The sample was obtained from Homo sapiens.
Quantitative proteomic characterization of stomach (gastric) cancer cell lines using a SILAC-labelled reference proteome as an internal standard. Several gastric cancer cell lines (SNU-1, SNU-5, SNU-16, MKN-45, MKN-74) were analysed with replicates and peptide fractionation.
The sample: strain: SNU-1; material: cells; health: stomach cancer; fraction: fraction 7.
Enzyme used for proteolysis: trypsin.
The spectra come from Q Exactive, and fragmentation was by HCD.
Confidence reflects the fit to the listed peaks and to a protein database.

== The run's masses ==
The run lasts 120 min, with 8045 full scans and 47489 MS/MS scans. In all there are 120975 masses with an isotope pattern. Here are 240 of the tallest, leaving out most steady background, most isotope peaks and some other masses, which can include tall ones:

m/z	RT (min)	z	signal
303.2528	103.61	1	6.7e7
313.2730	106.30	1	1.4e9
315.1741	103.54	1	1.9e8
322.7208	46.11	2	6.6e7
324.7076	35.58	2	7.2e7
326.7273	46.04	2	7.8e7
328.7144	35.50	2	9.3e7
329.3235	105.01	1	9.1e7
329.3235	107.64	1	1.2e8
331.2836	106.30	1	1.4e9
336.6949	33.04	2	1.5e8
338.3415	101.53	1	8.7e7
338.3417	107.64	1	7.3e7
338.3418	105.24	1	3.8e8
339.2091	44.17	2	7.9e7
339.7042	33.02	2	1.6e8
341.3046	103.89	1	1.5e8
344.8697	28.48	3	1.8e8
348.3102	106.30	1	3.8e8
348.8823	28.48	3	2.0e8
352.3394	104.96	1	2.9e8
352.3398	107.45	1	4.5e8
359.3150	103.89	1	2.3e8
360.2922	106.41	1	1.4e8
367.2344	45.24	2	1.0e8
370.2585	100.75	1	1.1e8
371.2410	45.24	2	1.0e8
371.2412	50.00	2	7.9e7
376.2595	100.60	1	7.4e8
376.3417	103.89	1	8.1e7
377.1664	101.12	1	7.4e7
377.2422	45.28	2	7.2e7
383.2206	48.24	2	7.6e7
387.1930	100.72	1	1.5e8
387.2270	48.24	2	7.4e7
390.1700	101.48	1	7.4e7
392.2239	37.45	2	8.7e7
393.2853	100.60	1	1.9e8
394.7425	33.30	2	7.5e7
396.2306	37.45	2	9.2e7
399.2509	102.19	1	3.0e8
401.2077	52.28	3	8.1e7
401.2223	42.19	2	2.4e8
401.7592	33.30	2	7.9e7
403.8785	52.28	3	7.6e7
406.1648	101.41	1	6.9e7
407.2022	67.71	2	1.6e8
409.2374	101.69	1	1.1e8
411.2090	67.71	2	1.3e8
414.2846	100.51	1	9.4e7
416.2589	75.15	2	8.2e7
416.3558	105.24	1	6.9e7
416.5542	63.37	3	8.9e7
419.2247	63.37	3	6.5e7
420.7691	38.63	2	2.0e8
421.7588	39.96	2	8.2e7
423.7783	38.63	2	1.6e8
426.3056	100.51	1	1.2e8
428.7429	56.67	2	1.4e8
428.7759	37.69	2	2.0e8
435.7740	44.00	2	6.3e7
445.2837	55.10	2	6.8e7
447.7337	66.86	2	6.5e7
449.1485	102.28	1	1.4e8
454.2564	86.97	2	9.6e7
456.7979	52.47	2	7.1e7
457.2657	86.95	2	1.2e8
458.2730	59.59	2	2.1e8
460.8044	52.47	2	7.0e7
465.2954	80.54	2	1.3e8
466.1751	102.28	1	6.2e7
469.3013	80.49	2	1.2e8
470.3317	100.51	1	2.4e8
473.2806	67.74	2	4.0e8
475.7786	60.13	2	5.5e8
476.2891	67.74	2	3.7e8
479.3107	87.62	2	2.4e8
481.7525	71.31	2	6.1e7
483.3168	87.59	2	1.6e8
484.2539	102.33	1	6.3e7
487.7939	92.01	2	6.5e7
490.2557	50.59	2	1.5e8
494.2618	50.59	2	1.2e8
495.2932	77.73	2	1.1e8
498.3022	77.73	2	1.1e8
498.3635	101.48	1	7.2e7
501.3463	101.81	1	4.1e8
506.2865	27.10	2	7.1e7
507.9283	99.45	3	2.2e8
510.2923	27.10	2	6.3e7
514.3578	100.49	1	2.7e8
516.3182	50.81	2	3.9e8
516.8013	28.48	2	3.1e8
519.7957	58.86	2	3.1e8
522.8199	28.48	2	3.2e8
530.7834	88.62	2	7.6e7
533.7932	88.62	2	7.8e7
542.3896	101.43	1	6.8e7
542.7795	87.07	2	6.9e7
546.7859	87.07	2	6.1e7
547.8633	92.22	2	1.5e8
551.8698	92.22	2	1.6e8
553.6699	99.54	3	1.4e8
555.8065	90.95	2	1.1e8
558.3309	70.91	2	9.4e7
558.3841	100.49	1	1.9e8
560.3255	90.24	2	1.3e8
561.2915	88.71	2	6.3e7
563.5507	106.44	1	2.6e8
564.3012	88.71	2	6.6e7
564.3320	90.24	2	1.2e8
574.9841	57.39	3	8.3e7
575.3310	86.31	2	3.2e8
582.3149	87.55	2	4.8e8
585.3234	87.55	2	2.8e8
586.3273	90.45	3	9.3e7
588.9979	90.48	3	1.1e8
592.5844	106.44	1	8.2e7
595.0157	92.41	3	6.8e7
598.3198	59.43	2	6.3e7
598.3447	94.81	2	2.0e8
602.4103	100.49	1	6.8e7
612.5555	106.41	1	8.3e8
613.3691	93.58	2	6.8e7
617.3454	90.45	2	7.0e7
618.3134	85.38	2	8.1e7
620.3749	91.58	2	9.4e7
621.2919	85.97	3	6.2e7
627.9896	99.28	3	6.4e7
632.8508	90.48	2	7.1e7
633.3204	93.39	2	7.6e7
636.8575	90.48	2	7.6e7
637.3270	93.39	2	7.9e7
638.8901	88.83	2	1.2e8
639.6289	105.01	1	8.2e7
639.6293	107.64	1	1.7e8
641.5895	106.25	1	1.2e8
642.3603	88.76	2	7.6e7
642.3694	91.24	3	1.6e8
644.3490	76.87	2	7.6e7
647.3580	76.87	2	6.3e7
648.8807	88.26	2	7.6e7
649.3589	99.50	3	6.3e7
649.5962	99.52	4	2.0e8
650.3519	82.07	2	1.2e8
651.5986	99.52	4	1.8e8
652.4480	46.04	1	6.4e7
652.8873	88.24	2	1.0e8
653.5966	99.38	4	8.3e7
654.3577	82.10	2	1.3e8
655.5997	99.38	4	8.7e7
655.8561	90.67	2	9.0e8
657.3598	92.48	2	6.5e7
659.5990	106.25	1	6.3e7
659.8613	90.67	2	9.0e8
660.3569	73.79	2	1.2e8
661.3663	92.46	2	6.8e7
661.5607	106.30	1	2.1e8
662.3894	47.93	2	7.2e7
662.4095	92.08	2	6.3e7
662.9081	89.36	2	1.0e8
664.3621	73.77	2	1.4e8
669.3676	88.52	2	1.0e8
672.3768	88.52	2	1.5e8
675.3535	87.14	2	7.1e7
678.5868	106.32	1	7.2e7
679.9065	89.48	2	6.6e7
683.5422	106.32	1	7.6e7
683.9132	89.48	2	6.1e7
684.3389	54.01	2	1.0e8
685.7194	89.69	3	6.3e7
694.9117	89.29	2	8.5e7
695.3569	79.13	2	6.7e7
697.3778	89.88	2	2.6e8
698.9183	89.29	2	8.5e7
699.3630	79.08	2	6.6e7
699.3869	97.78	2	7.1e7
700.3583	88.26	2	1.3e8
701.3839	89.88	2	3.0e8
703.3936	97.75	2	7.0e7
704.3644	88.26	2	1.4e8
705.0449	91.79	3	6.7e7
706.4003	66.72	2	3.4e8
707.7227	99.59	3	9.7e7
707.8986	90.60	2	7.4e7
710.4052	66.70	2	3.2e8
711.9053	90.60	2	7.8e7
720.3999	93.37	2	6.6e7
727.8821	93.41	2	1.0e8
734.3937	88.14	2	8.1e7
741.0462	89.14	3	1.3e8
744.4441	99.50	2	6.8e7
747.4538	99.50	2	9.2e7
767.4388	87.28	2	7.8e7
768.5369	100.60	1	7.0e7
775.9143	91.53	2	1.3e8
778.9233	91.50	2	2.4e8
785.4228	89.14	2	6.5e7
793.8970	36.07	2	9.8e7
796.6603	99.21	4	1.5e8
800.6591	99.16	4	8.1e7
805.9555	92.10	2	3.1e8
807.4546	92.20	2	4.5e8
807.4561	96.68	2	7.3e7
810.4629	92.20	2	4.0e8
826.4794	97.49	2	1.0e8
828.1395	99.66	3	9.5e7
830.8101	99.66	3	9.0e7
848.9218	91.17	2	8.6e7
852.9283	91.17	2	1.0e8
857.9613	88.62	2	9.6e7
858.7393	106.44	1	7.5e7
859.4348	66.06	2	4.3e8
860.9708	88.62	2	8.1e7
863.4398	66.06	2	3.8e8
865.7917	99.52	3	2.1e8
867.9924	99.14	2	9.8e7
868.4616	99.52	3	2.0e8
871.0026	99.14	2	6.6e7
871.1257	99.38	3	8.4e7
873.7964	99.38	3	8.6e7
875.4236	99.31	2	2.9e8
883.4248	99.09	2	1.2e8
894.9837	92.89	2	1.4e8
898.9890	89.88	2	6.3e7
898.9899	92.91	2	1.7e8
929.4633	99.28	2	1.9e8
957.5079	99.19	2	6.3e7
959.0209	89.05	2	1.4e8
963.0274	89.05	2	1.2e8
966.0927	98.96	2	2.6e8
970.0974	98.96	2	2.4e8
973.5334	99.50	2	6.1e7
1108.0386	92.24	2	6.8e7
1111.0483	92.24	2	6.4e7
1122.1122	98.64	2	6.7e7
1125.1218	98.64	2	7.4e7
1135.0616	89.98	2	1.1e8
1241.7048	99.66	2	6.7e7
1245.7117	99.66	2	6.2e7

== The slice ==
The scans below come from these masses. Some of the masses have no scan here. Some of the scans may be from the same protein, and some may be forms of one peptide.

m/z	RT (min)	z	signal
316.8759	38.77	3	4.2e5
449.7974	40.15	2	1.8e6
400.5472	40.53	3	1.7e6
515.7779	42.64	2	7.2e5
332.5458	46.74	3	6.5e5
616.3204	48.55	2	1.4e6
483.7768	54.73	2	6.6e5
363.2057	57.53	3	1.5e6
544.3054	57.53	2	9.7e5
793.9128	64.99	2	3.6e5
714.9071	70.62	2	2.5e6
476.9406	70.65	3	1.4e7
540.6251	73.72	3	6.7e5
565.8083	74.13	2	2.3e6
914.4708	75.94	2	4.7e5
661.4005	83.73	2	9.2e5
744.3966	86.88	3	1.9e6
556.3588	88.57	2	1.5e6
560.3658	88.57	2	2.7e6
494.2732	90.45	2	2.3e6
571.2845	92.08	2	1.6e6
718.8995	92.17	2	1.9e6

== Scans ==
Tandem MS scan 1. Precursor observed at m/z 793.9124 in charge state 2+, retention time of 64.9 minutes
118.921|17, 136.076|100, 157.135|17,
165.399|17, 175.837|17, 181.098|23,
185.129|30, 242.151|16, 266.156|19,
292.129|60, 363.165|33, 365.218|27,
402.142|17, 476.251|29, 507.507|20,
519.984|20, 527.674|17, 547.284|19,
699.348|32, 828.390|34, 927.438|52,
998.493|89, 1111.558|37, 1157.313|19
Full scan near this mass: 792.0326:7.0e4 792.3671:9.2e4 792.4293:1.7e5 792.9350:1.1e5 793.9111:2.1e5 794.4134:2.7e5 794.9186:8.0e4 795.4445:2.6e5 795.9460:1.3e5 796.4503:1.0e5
Identified fragments:
699.348 → y6
828.390 → y7
927.438 → y8
998.493 → y9
1111.558 → y10
185.129 → b2
476.251 → b4
266.156 → y2-NH3
547.284 → y10-H2O++
157.135 → a2
242.151 → QL internal
292.129 → YQ internal
363.165 → AYQ internal
136.076 → imm Y
Peptide matches:
#1 IAYQLAVEAESEQK[Label:13C(6)15N(2)]	0.90

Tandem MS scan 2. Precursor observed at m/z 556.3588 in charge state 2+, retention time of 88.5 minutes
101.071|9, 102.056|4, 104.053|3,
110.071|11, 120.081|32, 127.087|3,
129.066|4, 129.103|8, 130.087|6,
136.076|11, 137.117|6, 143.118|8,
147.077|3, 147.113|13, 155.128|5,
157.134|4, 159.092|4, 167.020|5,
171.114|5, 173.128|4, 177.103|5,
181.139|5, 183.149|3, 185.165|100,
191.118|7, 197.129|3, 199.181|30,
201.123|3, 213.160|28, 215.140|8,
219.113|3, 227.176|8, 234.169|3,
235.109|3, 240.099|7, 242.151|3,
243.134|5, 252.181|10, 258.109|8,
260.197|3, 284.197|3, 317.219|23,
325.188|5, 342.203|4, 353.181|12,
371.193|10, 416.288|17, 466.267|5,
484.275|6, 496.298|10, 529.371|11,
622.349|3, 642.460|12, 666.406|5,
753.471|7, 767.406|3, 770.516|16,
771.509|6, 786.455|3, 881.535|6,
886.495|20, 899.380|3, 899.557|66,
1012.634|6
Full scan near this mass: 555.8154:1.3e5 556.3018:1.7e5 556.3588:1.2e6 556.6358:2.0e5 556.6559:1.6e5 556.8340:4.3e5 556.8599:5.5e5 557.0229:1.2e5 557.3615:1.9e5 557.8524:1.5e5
Identified fragments:
147.113 → y1
260.197 → y2
317.219 → y3
416.288 → y4
529.371 → y5
642.460 → y6
770.516 → y7
899.557 → y8
1012.634 → y9
213.160 → b2
342.203 → b3
129.103 → y1-H2O
130.087 → y1-NH3
185.165 → a2
143.118 → GL-CO internal
171.114 → GL internal
199.181 → LL-CO internal
215.140 → IE-CO internal
227.176 → LL internal
240.099 → EQ-H2O internal
242.151 → QL internal
243.134 → IE internal
258.109 → EQ internal
353.181 → IEQ-H2O internal
371.193 → IEQ internal
484.275 → IEQL internal
101.071 → imm Q
102.056 → imm E
Peptide matches:
#1 VIEQLLVGLK	0.99

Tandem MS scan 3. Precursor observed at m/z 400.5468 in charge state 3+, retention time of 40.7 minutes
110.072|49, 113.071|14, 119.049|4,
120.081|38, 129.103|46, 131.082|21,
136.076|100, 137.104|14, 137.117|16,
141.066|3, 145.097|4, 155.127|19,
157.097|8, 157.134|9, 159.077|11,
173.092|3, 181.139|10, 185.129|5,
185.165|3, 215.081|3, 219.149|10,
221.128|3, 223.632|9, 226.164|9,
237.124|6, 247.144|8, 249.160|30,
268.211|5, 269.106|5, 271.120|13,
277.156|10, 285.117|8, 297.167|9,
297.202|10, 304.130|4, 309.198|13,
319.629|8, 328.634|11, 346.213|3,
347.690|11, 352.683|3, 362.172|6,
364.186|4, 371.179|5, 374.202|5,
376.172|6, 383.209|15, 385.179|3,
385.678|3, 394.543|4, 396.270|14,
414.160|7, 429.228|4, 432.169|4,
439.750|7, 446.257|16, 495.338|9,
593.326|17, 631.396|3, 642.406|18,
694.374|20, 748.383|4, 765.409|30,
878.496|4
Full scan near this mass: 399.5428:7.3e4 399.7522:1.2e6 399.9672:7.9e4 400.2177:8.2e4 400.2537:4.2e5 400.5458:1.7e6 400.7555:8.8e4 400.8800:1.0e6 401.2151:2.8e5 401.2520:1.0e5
Identified fragments:
181.139 → y1
309.198 → y2
446.257 → y3
223.632 → y3++
593.326 → y4
297.167 → y4++
694.374 → y5
347.690 → y5++
765.409 → y6
383.209 → y6++
878.496 → y7
439.750 → y7++
159.077 → b2
429.228 → y3-NH3
748.383 → y6-NH3
374.202 → y6-H2O++
141.066 → b2-H2O
304.130 → b3-H2O
131.082 → a2
394.543 → prec-H2O+++
145.097 → AT-CO internal
157.134 → LA-CO internal
173.092 → AT internal
185.129 → LA internal
249.160 → YL-CO internal
277.156 → YL internal
110.072 → imm H
120.081 → imm F
136.076 → imm Y
Peptide matches:
#1 GTYLATFHQR[Label:13C(6)]	0.99

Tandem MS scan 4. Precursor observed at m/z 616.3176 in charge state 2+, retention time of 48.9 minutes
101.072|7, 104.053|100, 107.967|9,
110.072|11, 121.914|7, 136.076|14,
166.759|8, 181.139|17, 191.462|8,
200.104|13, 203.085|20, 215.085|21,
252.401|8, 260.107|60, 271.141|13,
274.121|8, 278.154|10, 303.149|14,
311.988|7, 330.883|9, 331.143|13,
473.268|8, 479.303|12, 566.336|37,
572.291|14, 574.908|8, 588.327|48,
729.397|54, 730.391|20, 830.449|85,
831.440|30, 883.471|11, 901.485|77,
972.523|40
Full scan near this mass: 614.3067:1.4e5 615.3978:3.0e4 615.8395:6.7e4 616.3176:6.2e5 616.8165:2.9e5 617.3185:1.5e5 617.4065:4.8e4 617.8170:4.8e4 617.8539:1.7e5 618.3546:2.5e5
Identified fragments:
181.139 → y1
479.303 → y4
566.336 → y5
729.397 → y6
830.449 → y7
901.485 → y8
972.523 → y9
260.107 → b3
331.143 → b4
278.154 → y2-NH3
883.471 → y8-H2O
101.072 → a2
303.149 → a4
203.085 → AM internal
274.121 → AMA internal
104.053 → imm M
136.076 → imm Y
Peptide matches:
#1 GAMAATYSALNR[Label:13C(6)]	0.90

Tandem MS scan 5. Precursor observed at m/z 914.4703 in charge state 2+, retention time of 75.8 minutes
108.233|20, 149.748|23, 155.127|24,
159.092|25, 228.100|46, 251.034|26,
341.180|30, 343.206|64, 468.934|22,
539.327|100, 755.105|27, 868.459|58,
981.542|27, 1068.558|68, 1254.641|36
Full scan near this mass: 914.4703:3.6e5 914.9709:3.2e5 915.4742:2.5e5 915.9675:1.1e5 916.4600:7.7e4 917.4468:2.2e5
Identified fragments:
155.127 → y1
343.206 → y3
539.327 → y5
868.459 → y9
981.542 → y10
228.100 → b3-H2O
341.180 → b4-H2O
159.092 → imm W
Peptide matches:
#1 GSTLSQWSLGNGTPVTSK[Label:13C(6)15N(2)]	0.90

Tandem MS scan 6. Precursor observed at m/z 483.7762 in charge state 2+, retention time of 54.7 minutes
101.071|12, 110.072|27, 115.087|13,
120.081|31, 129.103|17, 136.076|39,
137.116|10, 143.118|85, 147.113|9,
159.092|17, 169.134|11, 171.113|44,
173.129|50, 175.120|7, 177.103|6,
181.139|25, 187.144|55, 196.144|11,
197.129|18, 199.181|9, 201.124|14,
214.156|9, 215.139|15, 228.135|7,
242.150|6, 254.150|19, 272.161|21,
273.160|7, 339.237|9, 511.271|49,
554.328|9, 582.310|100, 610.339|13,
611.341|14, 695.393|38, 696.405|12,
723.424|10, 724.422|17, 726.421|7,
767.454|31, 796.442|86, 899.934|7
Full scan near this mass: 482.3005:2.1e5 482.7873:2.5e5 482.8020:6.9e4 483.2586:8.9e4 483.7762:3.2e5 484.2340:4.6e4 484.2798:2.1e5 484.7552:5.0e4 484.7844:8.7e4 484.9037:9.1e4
Identified fragments:
181.139 → y1
511.271 → y4
582.310 → y5
695.393 → y6
796.442 → y7
171.113 → b2
272.161 → b3
254.150 → b3-H2O
143.118 → a2
173.129 → VT-CO internal
187.144 → TL-CO internal
197.129 → TL-H2O internal
201.124 → VT internal
215.139 → TL internal
242.150 → LAG internal
159.092 → imm W
Peptide matches:
#1 AVTLAGSWR[Label:13C(6)]	0.99

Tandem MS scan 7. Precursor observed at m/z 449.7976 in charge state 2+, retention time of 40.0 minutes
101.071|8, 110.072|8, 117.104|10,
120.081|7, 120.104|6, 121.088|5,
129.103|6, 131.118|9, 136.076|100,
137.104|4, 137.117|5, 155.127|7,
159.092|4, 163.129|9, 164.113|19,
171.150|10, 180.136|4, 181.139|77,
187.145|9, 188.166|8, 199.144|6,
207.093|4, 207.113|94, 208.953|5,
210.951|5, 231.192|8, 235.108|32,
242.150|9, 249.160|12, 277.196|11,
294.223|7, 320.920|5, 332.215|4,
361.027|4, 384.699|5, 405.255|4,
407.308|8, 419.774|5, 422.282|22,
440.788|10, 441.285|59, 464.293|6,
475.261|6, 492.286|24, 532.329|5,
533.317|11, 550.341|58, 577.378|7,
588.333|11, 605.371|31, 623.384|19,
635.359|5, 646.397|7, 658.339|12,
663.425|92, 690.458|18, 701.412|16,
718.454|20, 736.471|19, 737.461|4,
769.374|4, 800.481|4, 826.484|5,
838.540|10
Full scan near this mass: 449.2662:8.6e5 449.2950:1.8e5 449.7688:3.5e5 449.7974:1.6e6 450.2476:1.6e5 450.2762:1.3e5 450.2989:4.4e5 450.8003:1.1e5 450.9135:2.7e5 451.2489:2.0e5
Identified fragments:
181.139 → y1
294.223 → y2
407.308 → y3
623.384 → y5
736.471 → y6
492.286 → b4
605.371 → b5
718.454 → b6
163.129 → y1-H2O
164.113 → y1-NH3
277.196 → y2-NH3
475.261 → b4-NH3
464.293 → a4
577.378 → a5
690.458 → a6
440.788 → prec-H2O++
441.285 → prec-NH3++
Peptide matches:
#1 R[Label:13C(6)]LSELLR[Label:13C(6)]	0.99

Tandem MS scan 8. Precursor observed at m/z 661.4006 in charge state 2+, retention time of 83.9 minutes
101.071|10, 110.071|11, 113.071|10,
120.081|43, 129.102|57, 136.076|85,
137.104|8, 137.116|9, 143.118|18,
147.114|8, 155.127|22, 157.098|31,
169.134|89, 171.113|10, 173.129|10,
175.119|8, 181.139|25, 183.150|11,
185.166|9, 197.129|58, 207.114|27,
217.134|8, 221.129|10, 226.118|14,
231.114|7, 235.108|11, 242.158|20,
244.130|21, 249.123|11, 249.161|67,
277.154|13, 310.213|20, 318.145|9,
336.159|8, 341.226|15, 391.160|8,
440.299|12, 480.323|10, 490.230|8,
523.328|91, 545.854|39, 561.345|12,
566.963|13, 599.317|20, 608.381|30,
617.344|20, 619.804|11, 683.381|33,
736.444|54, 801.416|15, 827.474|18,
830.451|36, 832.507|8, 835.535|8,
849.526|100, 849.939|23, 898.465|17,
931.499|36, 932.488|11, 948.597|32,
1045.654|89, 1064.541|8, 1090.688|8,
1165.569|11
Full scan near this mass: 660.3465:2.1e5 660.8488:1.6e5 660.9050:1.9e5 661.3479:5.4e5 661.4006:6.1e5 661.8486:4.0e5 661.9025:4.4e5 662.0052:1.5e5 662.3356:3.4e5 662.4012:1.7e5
Identified fragments:
181.139 → y1
480.323 → y4
608.381 → y5
736.444 → y6
849.526 → y7
948.597 → y8
1045.654 → y9
523.328 → y9++
277.154 → b2
832.507 → y7-NH3
249.161 → a2
310.213 → PVL internal
101.071 → imm Q
136.076 → imm Y
Peptide matches:
#1 LYPVLQQSLVR[Label:13C(6)]	0.99

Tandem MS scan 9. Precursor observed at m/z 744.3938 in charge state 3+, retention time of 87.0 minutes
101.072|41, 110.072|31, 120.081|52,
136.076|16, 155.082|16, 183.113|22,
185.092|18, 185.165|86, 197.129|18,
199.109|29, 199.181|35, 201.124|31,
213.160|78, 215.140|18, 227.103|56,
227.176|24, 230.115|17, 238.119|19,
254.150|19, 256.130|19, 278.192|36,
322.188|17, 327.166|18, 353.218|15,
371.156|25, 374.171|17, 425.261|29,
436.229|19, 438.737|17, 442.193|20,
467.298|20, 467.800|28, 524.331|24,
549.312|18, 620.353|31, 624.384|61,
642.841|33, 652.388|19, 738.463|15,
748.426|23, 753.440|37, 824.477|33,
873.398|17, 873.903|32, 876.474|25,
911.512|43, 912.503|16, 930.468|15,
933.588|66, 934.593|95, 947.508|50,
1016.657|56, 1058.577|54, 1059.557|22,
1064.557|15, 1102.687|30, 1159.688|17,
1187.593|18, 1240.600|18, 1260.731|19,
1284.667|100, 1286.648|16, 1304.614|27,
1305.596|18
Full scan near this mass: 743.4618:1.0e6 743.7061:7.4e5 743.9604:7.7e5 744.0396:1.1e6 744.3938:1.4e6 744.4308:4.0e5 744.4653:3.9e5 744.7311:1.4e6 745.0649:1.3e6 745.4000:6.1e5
Identified fragments:
278.192 → y2
425.261 → y3
524.331 → y4
652.388 → y5
753.440 → y6
824.477 → y7
911.512 → y8
1058.577 → y9
1284.667 → y11
642.841 → y11++
322.188 → b3
436.229 → b4
549.312 → b5
620.353 → b6
876.474 → b8
438.737 → b8++
947.508 → b9
254.150 → y4-NH3++
930.468 → b9-NH3
374.171 → PEF internal
101.072 → imm Q
110.072 → imm H
120.081 → imm F
Peptide matches:
#1 ALHNLAQQAPEFSATQVFPR[Label:13C(6)]	0.99

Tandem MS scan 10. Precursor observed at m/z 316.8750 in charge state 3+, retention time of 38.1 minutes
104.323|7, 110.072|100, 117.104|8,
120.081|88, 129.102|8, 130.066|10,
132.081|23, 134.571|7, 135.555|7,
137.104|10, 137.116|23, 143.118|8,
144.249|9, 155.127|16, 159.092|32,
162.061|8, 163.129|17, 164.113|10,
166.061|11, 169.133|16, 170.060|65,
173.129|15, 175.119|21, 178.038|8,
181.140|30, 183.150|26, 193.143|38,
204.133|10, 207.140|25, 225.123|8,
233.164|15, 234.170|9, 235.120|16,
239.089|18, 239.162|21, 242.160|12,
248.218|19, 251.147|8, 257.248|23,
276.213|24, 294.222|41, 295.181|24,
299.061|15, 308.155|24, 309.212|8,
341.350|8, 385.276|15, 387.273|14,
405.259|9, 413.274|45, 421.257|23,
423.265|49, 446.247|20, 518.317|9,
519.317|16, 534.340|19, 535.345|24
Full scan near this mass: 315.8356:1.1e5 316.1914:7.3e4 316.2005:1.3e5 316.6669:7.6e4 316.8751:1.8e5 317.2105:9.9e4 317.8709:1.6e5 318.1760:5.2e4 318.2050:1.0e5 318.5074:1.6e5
Identified fragments:
181.140 → y1
294.222 → y2
423.265 → y3
276.213 → b2
413.274 → b3
207.140 → b3++
163.129 → y1-H2O
164.113 → y1-NH3
405.259 → y3-H2O
519.317 → y4-NH3
248.218 → a2
385.276 → a3
110.072 → imm H
Peptide matches:
#1 R[Label:13C(6)]IHLELR[Label:13C(6)]	0.95

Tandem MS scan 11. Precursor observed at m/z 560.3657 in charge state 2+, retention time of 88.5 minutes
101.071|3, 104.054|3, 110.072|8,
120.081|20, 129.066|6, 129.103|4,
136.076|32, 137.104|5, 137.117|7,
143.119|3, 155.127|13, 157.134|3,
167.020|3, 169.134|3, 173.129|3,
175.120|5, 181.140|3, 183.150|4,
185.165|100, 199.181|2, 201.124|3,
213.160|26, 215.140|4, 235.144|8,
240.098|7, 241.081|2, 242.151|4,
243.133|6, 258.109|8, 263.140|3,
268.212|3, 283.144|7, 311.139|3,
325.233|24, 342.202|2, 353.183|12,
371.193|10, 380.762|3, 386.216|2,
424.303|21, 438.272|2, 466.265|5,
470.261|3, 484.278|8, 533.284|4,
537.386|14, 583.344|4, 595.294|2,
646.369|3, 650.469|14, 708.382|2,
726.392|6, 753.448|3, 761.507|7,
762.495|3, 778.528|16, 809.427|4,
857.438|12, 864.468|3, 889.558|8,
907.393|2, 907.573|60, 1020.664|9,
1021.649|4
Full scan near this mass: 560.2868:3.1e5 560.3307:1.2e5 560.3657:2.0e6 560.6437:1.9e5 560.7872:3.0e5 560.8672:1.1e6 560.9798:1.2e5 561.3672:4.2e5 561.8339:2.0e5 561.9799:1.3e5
Compared with scan 2, the neutral mass is about 8.01 Da heavier. The peaks in common include that scan's b2 and b3. Shifted by that mass: that scan's y1 to 155.127, y2 to 268.212, y3 to 325.233, y4 to 424.303, y5 to 537.386.
Identified fragments:
155.127 → y1
268.212 → y2
325.233 → y3
424.303 → y4
537.386 → y5
650.469 → y6
778.528 → y7
907.573 → y8
1020.664 → y9
213.160 → b2
342.202 → b3
470.261 → b4
583.344 → b5
137.117 → y1-H2O
761.507 → y7-NH3
889.558 → y8-H2O
185.165 → a2
215.140 → IE-CO internal
240.098 → EQ-H2O internal
242.151 → QL internal
243.133 → IE internal
258.109 → EQ internal
353.183 → IEQ-H2O internal
371.193 → IEQ internal
484.278 → IEQL internal
101.071 → imm Q
Peptide matches:
#1 VIEQLLVGLK[Label:13C(6)15N(2)]	0.99

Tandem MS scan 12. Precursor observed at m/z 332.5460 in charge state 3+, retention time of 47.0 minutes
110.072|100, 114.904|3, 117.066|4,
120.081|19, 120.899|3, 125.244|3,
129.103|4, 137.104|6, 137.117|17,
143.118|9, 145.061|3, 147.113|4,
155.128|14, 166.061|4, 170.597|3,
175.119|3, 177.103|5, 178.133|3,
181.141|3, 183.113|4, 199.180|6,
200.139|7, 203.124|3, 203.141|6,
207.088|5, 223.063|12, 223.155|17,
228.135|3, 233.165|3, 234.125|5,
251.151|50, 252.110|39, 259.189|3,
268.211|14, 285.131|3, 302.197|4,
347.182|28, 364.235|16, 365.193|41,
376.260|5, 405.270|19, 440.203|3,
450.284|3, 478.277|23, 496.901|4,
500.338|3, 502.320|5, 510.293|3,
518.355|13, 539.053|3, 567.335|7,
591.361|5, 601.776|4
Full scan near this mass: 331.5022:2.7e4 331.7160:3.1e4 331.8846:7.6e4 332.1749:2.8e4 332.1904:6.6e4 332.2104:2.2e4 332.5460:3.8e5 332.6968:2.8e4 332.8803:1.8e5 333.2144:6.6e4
Identified fragments:
155.128 → y1
268.211 → y2
405.270 → y3
203.141 → y3++
518.355 → y4
252.110 → b2
365.193 → b3
478.277 → b4
591.361 → b5
137.117 → y1-H2O
347.182 → b3-H2O
450.284 → a4
200.139 → NL-CO internal
223.155 → LH-CO internal
228.135 → NL internal
251.151 → LH internal
364.235 → LLH internal
110.072 → imm H
Peptide matches:
#1 HNLLLHLK[Label:13C(6)15N(2)]	0.99

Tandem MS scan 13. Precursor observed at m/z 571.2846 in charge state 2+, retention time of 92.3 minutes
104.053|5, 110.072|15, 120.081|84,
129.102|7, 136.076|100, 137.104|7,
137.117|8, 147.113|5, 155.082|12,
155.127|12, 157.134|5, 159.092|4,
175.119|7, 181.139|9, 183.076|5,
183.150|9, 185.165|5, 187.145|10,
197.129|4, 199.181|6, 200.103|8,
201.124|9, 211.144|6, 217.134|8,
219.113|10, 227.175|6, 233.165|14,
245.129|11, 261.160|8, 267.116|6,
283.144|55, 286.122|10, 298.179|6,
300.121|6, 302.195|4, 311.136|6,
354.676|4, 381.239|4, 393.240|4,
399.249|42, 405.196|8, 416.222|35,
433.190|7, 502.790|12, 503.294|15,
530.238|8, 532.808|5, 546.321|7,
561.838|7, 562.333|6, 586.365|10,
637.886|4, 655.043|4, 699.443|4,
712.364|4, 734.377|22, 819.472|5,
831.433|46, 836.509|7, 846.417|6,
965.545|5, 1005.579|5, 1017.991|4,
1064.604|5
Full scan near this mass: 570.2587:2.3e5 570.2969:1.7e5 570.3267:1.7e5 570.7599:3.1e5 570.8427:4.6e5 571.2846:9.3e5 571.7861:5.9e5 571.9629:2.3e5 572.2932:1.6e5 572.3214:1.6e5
Identified fragments:
155.127 → y1
302.195 → y2
399.249 → y3
546.321 → y4
734.377 → y6
831.433 → y7
416.222 → y7++
311.136 → b2
137.117 → y1-H2O
381.239 → y3-H2O
283.144 → a2
155.082 → PG internal
217.134 → FP-CO internal
245.129 → FP internal
286.122 → PGM internal
433.190 → FPGM internal
104.053 → imm M
120.081 → imm F
136.076 → imm Y
Peptide matches:
#1 YFPGMFPFK[Label:13C(6)15N(2)]	0.99

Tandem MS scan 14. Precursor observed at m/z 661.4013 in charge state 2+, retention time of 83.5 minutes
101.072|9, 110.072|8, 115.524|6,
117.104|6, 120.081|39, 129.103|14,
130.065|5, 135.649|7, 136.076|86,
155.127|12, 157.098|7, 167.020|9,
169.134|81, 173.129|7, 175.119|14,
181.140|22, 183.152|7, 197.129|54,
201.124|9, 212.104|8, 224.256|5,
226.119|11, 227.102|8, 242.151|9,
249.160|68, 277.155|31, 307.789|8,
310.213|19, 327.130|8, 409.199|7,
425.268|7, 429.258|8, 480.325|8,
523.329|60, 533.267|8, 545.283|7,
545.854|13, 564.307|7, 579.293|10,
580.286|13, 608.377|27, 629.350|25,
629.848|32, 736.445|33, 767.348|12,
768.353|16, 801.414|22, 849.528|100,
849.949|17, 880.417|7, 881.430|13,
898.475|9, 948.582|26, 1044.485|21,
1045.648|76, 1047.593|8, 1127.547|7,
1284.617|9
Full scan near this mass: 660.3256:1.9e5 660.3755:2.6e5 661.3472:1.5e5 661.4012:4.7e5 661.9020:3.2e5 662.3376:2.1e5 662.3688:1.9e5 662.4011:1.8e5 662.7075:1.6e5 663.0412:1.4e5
The same precursor as scan 8 and at about the same time. Recurring here: that scan's b2, y1, y4, y5, y6, y7, y9 and y9++.
Identified fragments:
181.140 → y1
480.325 → y4
608.377 → y5
736.445 → y6
849.528 → y7
425.268 → y7++
1045.648 → y9
523.329 → y9++
277.155 → b2
249.160 → a2
169.134 → PV-CO internal
173.129 → SL-CO internal
197.129 → PV internal
201.124 → SL internal
242.151 → LQ internal
310.213 → PVL internal
101.072 → imm Q
136.076 → imm Y
Peptide matches:
#1 LYPVLQQSLVR[Label:13C(6)]	0.99

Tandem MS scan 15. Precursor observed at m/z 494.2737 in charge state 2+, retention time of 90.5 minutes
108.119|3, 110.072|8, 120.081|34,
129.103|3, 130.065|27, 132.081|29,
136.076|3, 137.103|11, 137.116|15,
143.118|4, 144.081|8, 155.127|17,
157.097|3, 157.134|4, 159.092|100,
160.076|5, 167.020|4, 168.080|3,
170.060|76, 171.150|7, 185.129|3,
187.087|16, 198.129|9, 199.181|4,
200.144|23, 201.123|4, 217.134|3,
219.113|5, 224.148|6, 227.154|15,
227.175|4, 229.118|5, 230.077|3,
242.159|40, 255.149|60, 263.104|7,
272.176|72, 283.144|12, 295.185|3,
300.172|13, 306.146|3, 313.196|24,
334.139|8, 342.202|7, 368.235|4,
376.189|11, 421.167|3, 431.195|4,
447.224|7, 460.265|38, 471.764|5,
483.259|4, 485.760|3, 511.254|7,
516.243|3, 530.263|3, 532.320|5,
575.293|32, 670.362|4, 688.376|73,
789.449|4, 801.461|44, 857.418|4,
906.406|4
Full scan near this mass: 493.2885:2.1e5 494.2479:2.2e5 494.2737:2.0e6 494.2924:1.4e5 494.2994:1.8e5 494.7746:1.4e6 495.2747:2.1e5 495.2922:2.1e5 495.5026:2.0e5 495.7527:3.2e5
Identified fragments:
155.127 → y1
242.159 → y2
313.196 → y3
460.265 → y4
575.293 → y5
688.376 → y6
801.461 → y7
300.172 → b2
137.116 → y1-H2O
224.148 → y2-H2O
295.185 → y3-H2O
670.362 → y6-H2O
272.176 → a2
485.760 → prec-NH3++
199.181 → LL-CO internal
201.123 → LD-CO internal
219.113 → FA internal
227.175 → LL internal
229.118 → LD internal
263.104 → DF internal
306.146 → FAS internal
334.139 → DFA internal
342.202 → LLD internal
376.189 → LDF internal
447.224 → LDFA internal
120.081 → imm F
159.092 → imm W
Peptide matches:
#1 WLLDFASK[Label:13C(6)15N(2)]	0.99

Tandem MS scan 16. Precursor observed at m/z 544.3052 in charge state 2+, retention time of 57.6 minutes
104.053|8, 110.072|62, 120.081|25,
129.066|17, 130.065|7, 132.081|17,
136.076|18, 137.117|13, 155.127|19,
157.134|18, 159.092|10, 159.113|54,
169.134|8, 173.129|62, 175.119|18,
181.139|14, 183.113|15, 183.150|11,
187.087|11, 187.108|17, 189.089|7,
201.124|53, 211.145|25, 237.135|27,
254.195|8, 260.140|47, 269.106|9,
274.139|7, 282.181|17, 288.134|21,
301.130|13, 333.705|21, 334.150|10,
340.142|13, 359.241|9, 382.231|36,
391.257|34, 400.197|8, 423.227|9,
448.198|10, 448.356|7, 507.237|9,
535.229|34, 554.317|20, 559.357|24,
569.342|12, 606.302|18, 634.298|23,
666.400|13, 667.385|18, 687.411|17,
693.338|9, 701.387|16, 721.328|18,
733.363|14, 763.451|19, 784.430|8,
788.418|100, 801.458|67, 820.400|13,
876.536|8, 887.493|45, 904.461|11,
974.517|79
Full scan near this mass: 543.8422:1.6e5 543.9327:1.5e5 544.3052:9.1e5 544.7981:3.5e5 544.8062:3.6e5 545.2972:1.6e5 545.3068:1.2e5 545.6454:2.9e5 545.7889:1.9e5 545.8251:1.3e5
Identified fragments:
155.127 → y1
254.195 → y2
391.257 → y3
554.317 → y4
701.387 → y5
788.418 → y6
887.493 → y7
974.517 → y8
201.124 → b2
137.117 → y1-H2O
183.113 → b2-H2O
282.181 → b3-H2O
173.129 → a2
159.113 → SV-CO internal
187.108 → SV internal
237.135 → HV internal
274.139 → SVS internal
301.130 → YH internal
400.197 → YHV internal
448.198 → FYH internal
535.229 → SFYH internal
110.072 → imm H
120.081 → imm F
136.076 → imm Y
Peptide matches:
#1 ISVSFYHVK[Label:13C(6)15N(2)]	0.99

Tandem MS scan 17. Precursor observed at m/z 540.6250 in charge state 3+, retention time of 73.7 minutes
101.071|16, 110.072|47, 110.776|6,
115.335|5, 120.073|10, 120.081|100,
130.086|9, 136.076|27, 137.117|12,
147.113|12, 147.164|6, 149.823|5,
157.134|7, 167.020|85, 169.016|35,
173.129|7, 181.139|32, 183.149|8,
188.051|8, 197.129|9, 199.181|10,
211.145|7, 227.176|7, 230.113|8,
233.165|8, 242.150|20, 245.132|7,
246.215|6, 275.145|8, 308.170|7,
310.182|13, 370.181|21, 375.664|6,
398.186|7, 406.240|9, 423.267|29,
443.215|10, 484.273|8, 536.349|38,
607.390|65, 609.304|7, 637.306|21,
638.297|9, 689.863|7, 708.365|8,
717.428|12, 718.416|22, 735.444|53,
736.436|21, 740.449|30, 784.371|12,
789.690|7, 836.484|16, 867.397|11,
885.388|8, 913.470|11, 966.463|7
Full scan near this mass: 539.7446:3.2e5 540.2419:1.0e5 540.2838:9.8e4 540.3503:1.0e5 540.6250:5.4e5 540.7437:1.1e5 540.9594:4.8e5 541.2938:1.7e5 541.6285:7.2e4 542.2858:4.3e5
Identified fragments:
181.139 → y1
310.182 → y2
423.267 → y3
536.349 → y4
607.390 → y5
735.444 → y6
836.484 → y7
308.170 → b3
637.306 → b6
784.371 → b7
443.215 → b8++
406.240 → y3-NH3
717.428 → y6-H2O
718.416 → y6-NH3
199.181 → LL-CO internal
227.176 → LL internal
230.113 → TQ internal
101.071 → imm Q
110.072 → imm H
120.081 → imm F
Peptide matches:
#1 GLHSQNFTQALLER[Label:13C(6)]	0.99

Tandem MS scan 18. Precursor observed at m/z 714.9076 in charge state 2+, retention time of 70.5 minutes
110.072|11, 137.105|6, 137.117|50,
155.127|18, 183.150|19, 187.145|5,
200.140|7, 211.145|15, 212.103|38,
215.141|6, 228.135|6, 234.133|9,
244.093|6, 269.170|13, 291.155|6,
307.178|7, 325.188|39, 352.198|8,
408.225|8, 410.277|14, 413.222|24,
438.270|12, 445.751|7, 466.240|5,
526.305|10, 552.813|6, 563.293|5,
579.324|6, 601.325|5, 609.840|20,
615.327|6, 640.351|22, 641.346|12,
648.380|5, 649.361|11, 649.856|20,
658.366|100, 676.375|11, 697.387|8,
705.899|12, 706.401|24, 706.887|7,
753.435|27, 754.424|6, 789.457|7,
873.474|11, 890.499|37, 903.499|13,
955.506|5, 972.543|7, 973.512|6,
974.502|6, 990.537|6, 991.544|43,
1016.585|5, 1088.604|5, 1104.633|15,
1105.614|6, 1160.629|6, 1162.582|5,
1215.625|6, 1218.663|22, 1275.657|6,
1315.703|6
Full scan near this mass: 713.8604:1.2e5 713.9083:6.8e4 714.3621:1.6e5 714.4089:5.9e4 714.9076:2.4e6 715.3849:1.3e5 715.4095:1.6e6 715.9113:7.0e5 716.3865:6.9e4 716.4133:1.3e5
Identified fragments:
155.127 → y1
269.170 → y2
413.222 → y4
526.305 → y5
640.351 → y6
753.435 → y7
890.499 → y8
445.751 → y8++
991.544 → y9
1104.633 → y10
552.813 → y10++
1218.663 → y11
609.840 → y11++
1315.703 → y12
658.366 → y12++
211.145 → b2
325.188 → b3
438.270 → b4
676.375 → b6
789.457 → b7
903.499 → b8
1016.585 → b9
1160.629 → b11
137.117 → y1-H2O
873.474 → y8-NH3
973.512 → y9-H2O
974.502 → y9-NH3
601.325 → y11-NH3++
649.361 → y12-H2O++
649.856 → y12-NH3++
307.178 → b3-H2O
183.150 → a2
410.277 → a4
648.380 → a6
705.899 → prec-H2O++
706.401 → prec-NH3++
187.145 → LT-CO internal
200.140 → NL-CO internal
212.103 → PN internal
215.141 → LT internal
228.135 → NL internal
352.198 → LTH internal
466.240 → NLTH internal
563.293 → PNLTH internal
110.072 → imm H
Peptide matches:
#1 LPNLTHLNLSGNK[Label:13C(6)15N(2)]	0.99

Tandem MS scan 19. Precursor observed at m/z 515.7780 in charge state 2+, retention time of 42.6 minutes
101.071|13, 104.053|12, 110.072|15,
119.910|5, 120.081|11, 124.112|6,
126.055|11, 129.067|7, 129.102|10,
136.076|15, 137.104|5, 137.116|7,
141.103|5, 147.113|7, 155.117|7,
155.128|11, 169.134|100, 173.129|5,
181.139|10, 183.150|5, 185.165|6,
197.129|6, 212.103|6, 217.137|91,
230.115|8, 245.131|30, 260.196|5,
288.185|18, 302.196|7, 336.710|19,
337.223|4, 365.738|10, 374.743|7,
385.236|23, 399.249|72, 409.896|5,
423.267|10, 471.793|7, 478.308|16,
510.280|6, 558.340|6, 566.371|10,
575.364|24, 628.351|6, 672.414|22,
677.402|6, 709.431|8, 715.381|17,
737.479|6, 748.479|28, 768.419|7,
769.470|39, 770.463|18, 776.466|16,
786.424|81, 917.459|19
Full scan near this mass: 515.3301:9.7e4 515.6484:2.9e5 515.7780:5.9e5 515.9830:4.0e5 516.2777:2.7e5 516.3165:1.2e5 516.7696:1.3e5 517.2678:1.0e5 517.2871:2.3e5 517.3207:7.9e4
Identified fragments:
155.128 → y1
302.196 → y2
399.249 → y3
628.351 → y5
715.381 → y6
786.424 → y7
917.459 → y8
245.131 → b2
137.116 → y1-H2O
510.280 → y4-NH3
768.419 → y7-H2O
217.137 → a2
101.071 → imm Q
104.053 → imm M
120.081 → imm F
Peptide matches:
#1 LMASTQPFK[Label:13C(6)15N(2)]	0.99

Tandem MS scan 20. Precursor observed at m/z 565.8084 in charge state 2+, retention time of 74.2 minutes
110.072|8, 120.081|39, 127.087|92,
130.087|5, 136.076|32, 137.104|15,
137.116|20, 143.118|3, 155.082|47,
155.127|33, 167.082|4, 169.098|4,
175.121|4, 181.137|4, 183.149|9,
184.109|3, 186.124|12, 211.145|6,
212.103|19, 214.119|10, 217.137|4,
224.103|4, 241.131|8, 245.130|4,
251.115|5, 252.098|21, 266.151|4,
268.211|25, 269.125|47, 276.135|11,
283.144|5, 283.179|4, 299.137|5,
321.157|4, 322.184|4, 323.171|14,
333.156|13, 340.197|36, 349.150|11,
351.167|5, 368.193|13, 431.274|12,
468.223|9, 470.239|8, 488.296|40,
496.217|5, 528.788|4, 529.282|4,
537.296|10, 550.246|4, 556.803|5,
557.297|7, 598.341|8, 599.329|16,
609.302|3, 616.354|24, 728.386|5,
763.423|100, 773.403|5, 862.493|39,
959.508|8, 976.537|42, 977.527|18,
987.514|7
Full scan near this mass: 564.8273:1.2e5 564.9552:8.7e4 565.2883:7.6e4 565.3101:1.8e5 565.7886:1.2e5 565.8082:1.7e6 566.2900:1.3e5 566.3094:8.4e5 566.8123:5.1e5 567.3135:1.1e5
Identified fragments:
155.127 → y1
268.211 → y2
431.274 → y3
488.296 → y4
616.354 → y5
763.423 → y6
862.493 → y7
976.537 → y8
537.296 → y9++
155.082 → b2
269.125 → b3
368.193 → b4
137.116 → y1-H2O
599.329 → y5-NH3
959.508 → y8-NH3
528.788 → y9-NH3++
251.115 → b3-H2O
252.098 → b3-NH3
351.167 → b4-NH3
127.087 → a2
241.131 → a3
340.197 → a4
556.803 → prec-H2O++
557.297 → prec-NH3++
184.109 → PN-CO internal
186.124 → NV-CO internal
212.103 → PN internal
214.119 → NV internal
276.135 → FQ internal
333.156 → FQG internal
349.150 → QGY internal
496.217 → FQGY internal
120.081 → imm F
136.076 → imm Y
Peptide matches:
#1 GPNVFQGYLK[Label:13C(6)15N(2)]	0.99

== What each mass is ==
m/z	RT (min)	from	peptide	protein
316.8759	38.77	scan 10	R[Label:13C(6)]IHLELR[Label:13C(6)]	ANP32B (or a close relative)
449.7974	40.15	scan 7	R[Label:13C(6)]LSELLR[Label:13C(6)]	HSP90AB1 (or a close relative)
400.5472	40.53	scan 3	GTYLATFHQR[Label:13C(6)]	EIF3B
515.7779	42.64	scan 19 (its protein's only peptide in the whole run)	LMASTQPFK[Label:13C(6)15N(2)]	PARN (rests on one peptide)
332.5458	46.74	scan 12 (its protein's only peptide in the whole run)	HNLLLHLK[Label:13C(6)15N(2)]	LACTB2 (rests on one peptide)
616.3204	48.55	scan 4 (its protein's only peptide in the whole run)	GAMAATYSALNR[Label:13C(6)]	RPS6KA3 (rests on one peptide)
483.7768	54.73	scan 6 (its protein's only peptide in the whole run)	AVTLAGSWR[Label:13C(6)]	WDR6 (rests on one peptide)
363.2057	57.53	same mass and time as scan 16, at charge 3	ISVSFYHVK[Label:13C(6)15N(2)]	EIF3B
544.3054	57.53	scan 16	ISVSFYHVK[Label:13C(6)15N(2)]	EIF3B
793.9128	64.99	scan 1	IAYQLAVEAESEQK[Label:13C(6)15N(2)]	COPB2
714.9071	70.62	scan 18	LPNLTHLNLSGNK[Label:13C(6)15N(2)]	ANP32B
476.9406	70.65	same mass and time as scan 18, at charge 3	LPNLTHLNLSGNK[Label:13C(6)15N(2)]	ANP32B
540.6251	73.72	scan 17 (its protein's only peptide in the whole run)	GLHSQNFTQALLER[Label:13C(6)]	LAS1L (rests on one peptide)
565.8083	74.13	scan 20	GPNVFQGYLK[Label:13C(6)15N(2)]	ACSL1
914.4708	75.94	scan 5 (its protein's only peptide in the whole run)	GSTLSQWSLGNGTPVTSK[Label:13C(6)15N(2)]	ERMP1 (rests on one peptide)
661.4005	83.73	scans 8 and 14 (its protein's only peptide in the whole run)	LYPVLQQSLVR[Label:13C(6)]	EXOSC6 (rests on one peptide)
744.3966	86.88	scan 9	ALHNLAQQAPEFSATQVFPR[Label:13C(6)]	TBCD
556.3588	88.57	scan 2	VIEQLLVGLK	TBCD
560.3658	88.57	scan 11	VIEQLLVGLK[Label:13C(6)15N(2)]	TBCD
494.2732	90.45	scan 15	WLLDFASK[Label:13C(6)15N(2)]	ACSL1
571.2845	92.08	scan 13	YFPGMFPFK[Label:13C(6)15N(2)]	SCARB1
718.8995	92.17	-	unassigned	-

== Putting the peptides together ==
- Scans 2, 9 and 11: 2 peptides of Tubulin-specific chaperone D (TBCD, Q9BTW9). These scans cover residues 361-370 and 586-605 of its 1192 residues.
- Scans 3 and 16: 2 peptides of Eukaryotic translation initiation factor 3 subunit B (EIF3B, P55884). These scans cover residues 346-355 and 587-595 of its 814 residues.
- Scans 10 and 18: 2 peptides of Acidic leucine-rich nuclear phosphoprotein 32 family member B (ANP32B, Q92688). These scans cover residues 6-12 and 87-99 of its 251 residues. 1 of the peptides could also come from a close relative.
- Scans 15 and 20: 2 peptides of Long-chain-fatty-acid--CoA ligase 1 (ACSL1, P33121). These scans cover residues 388-395 and 512-521 of its 698 residues.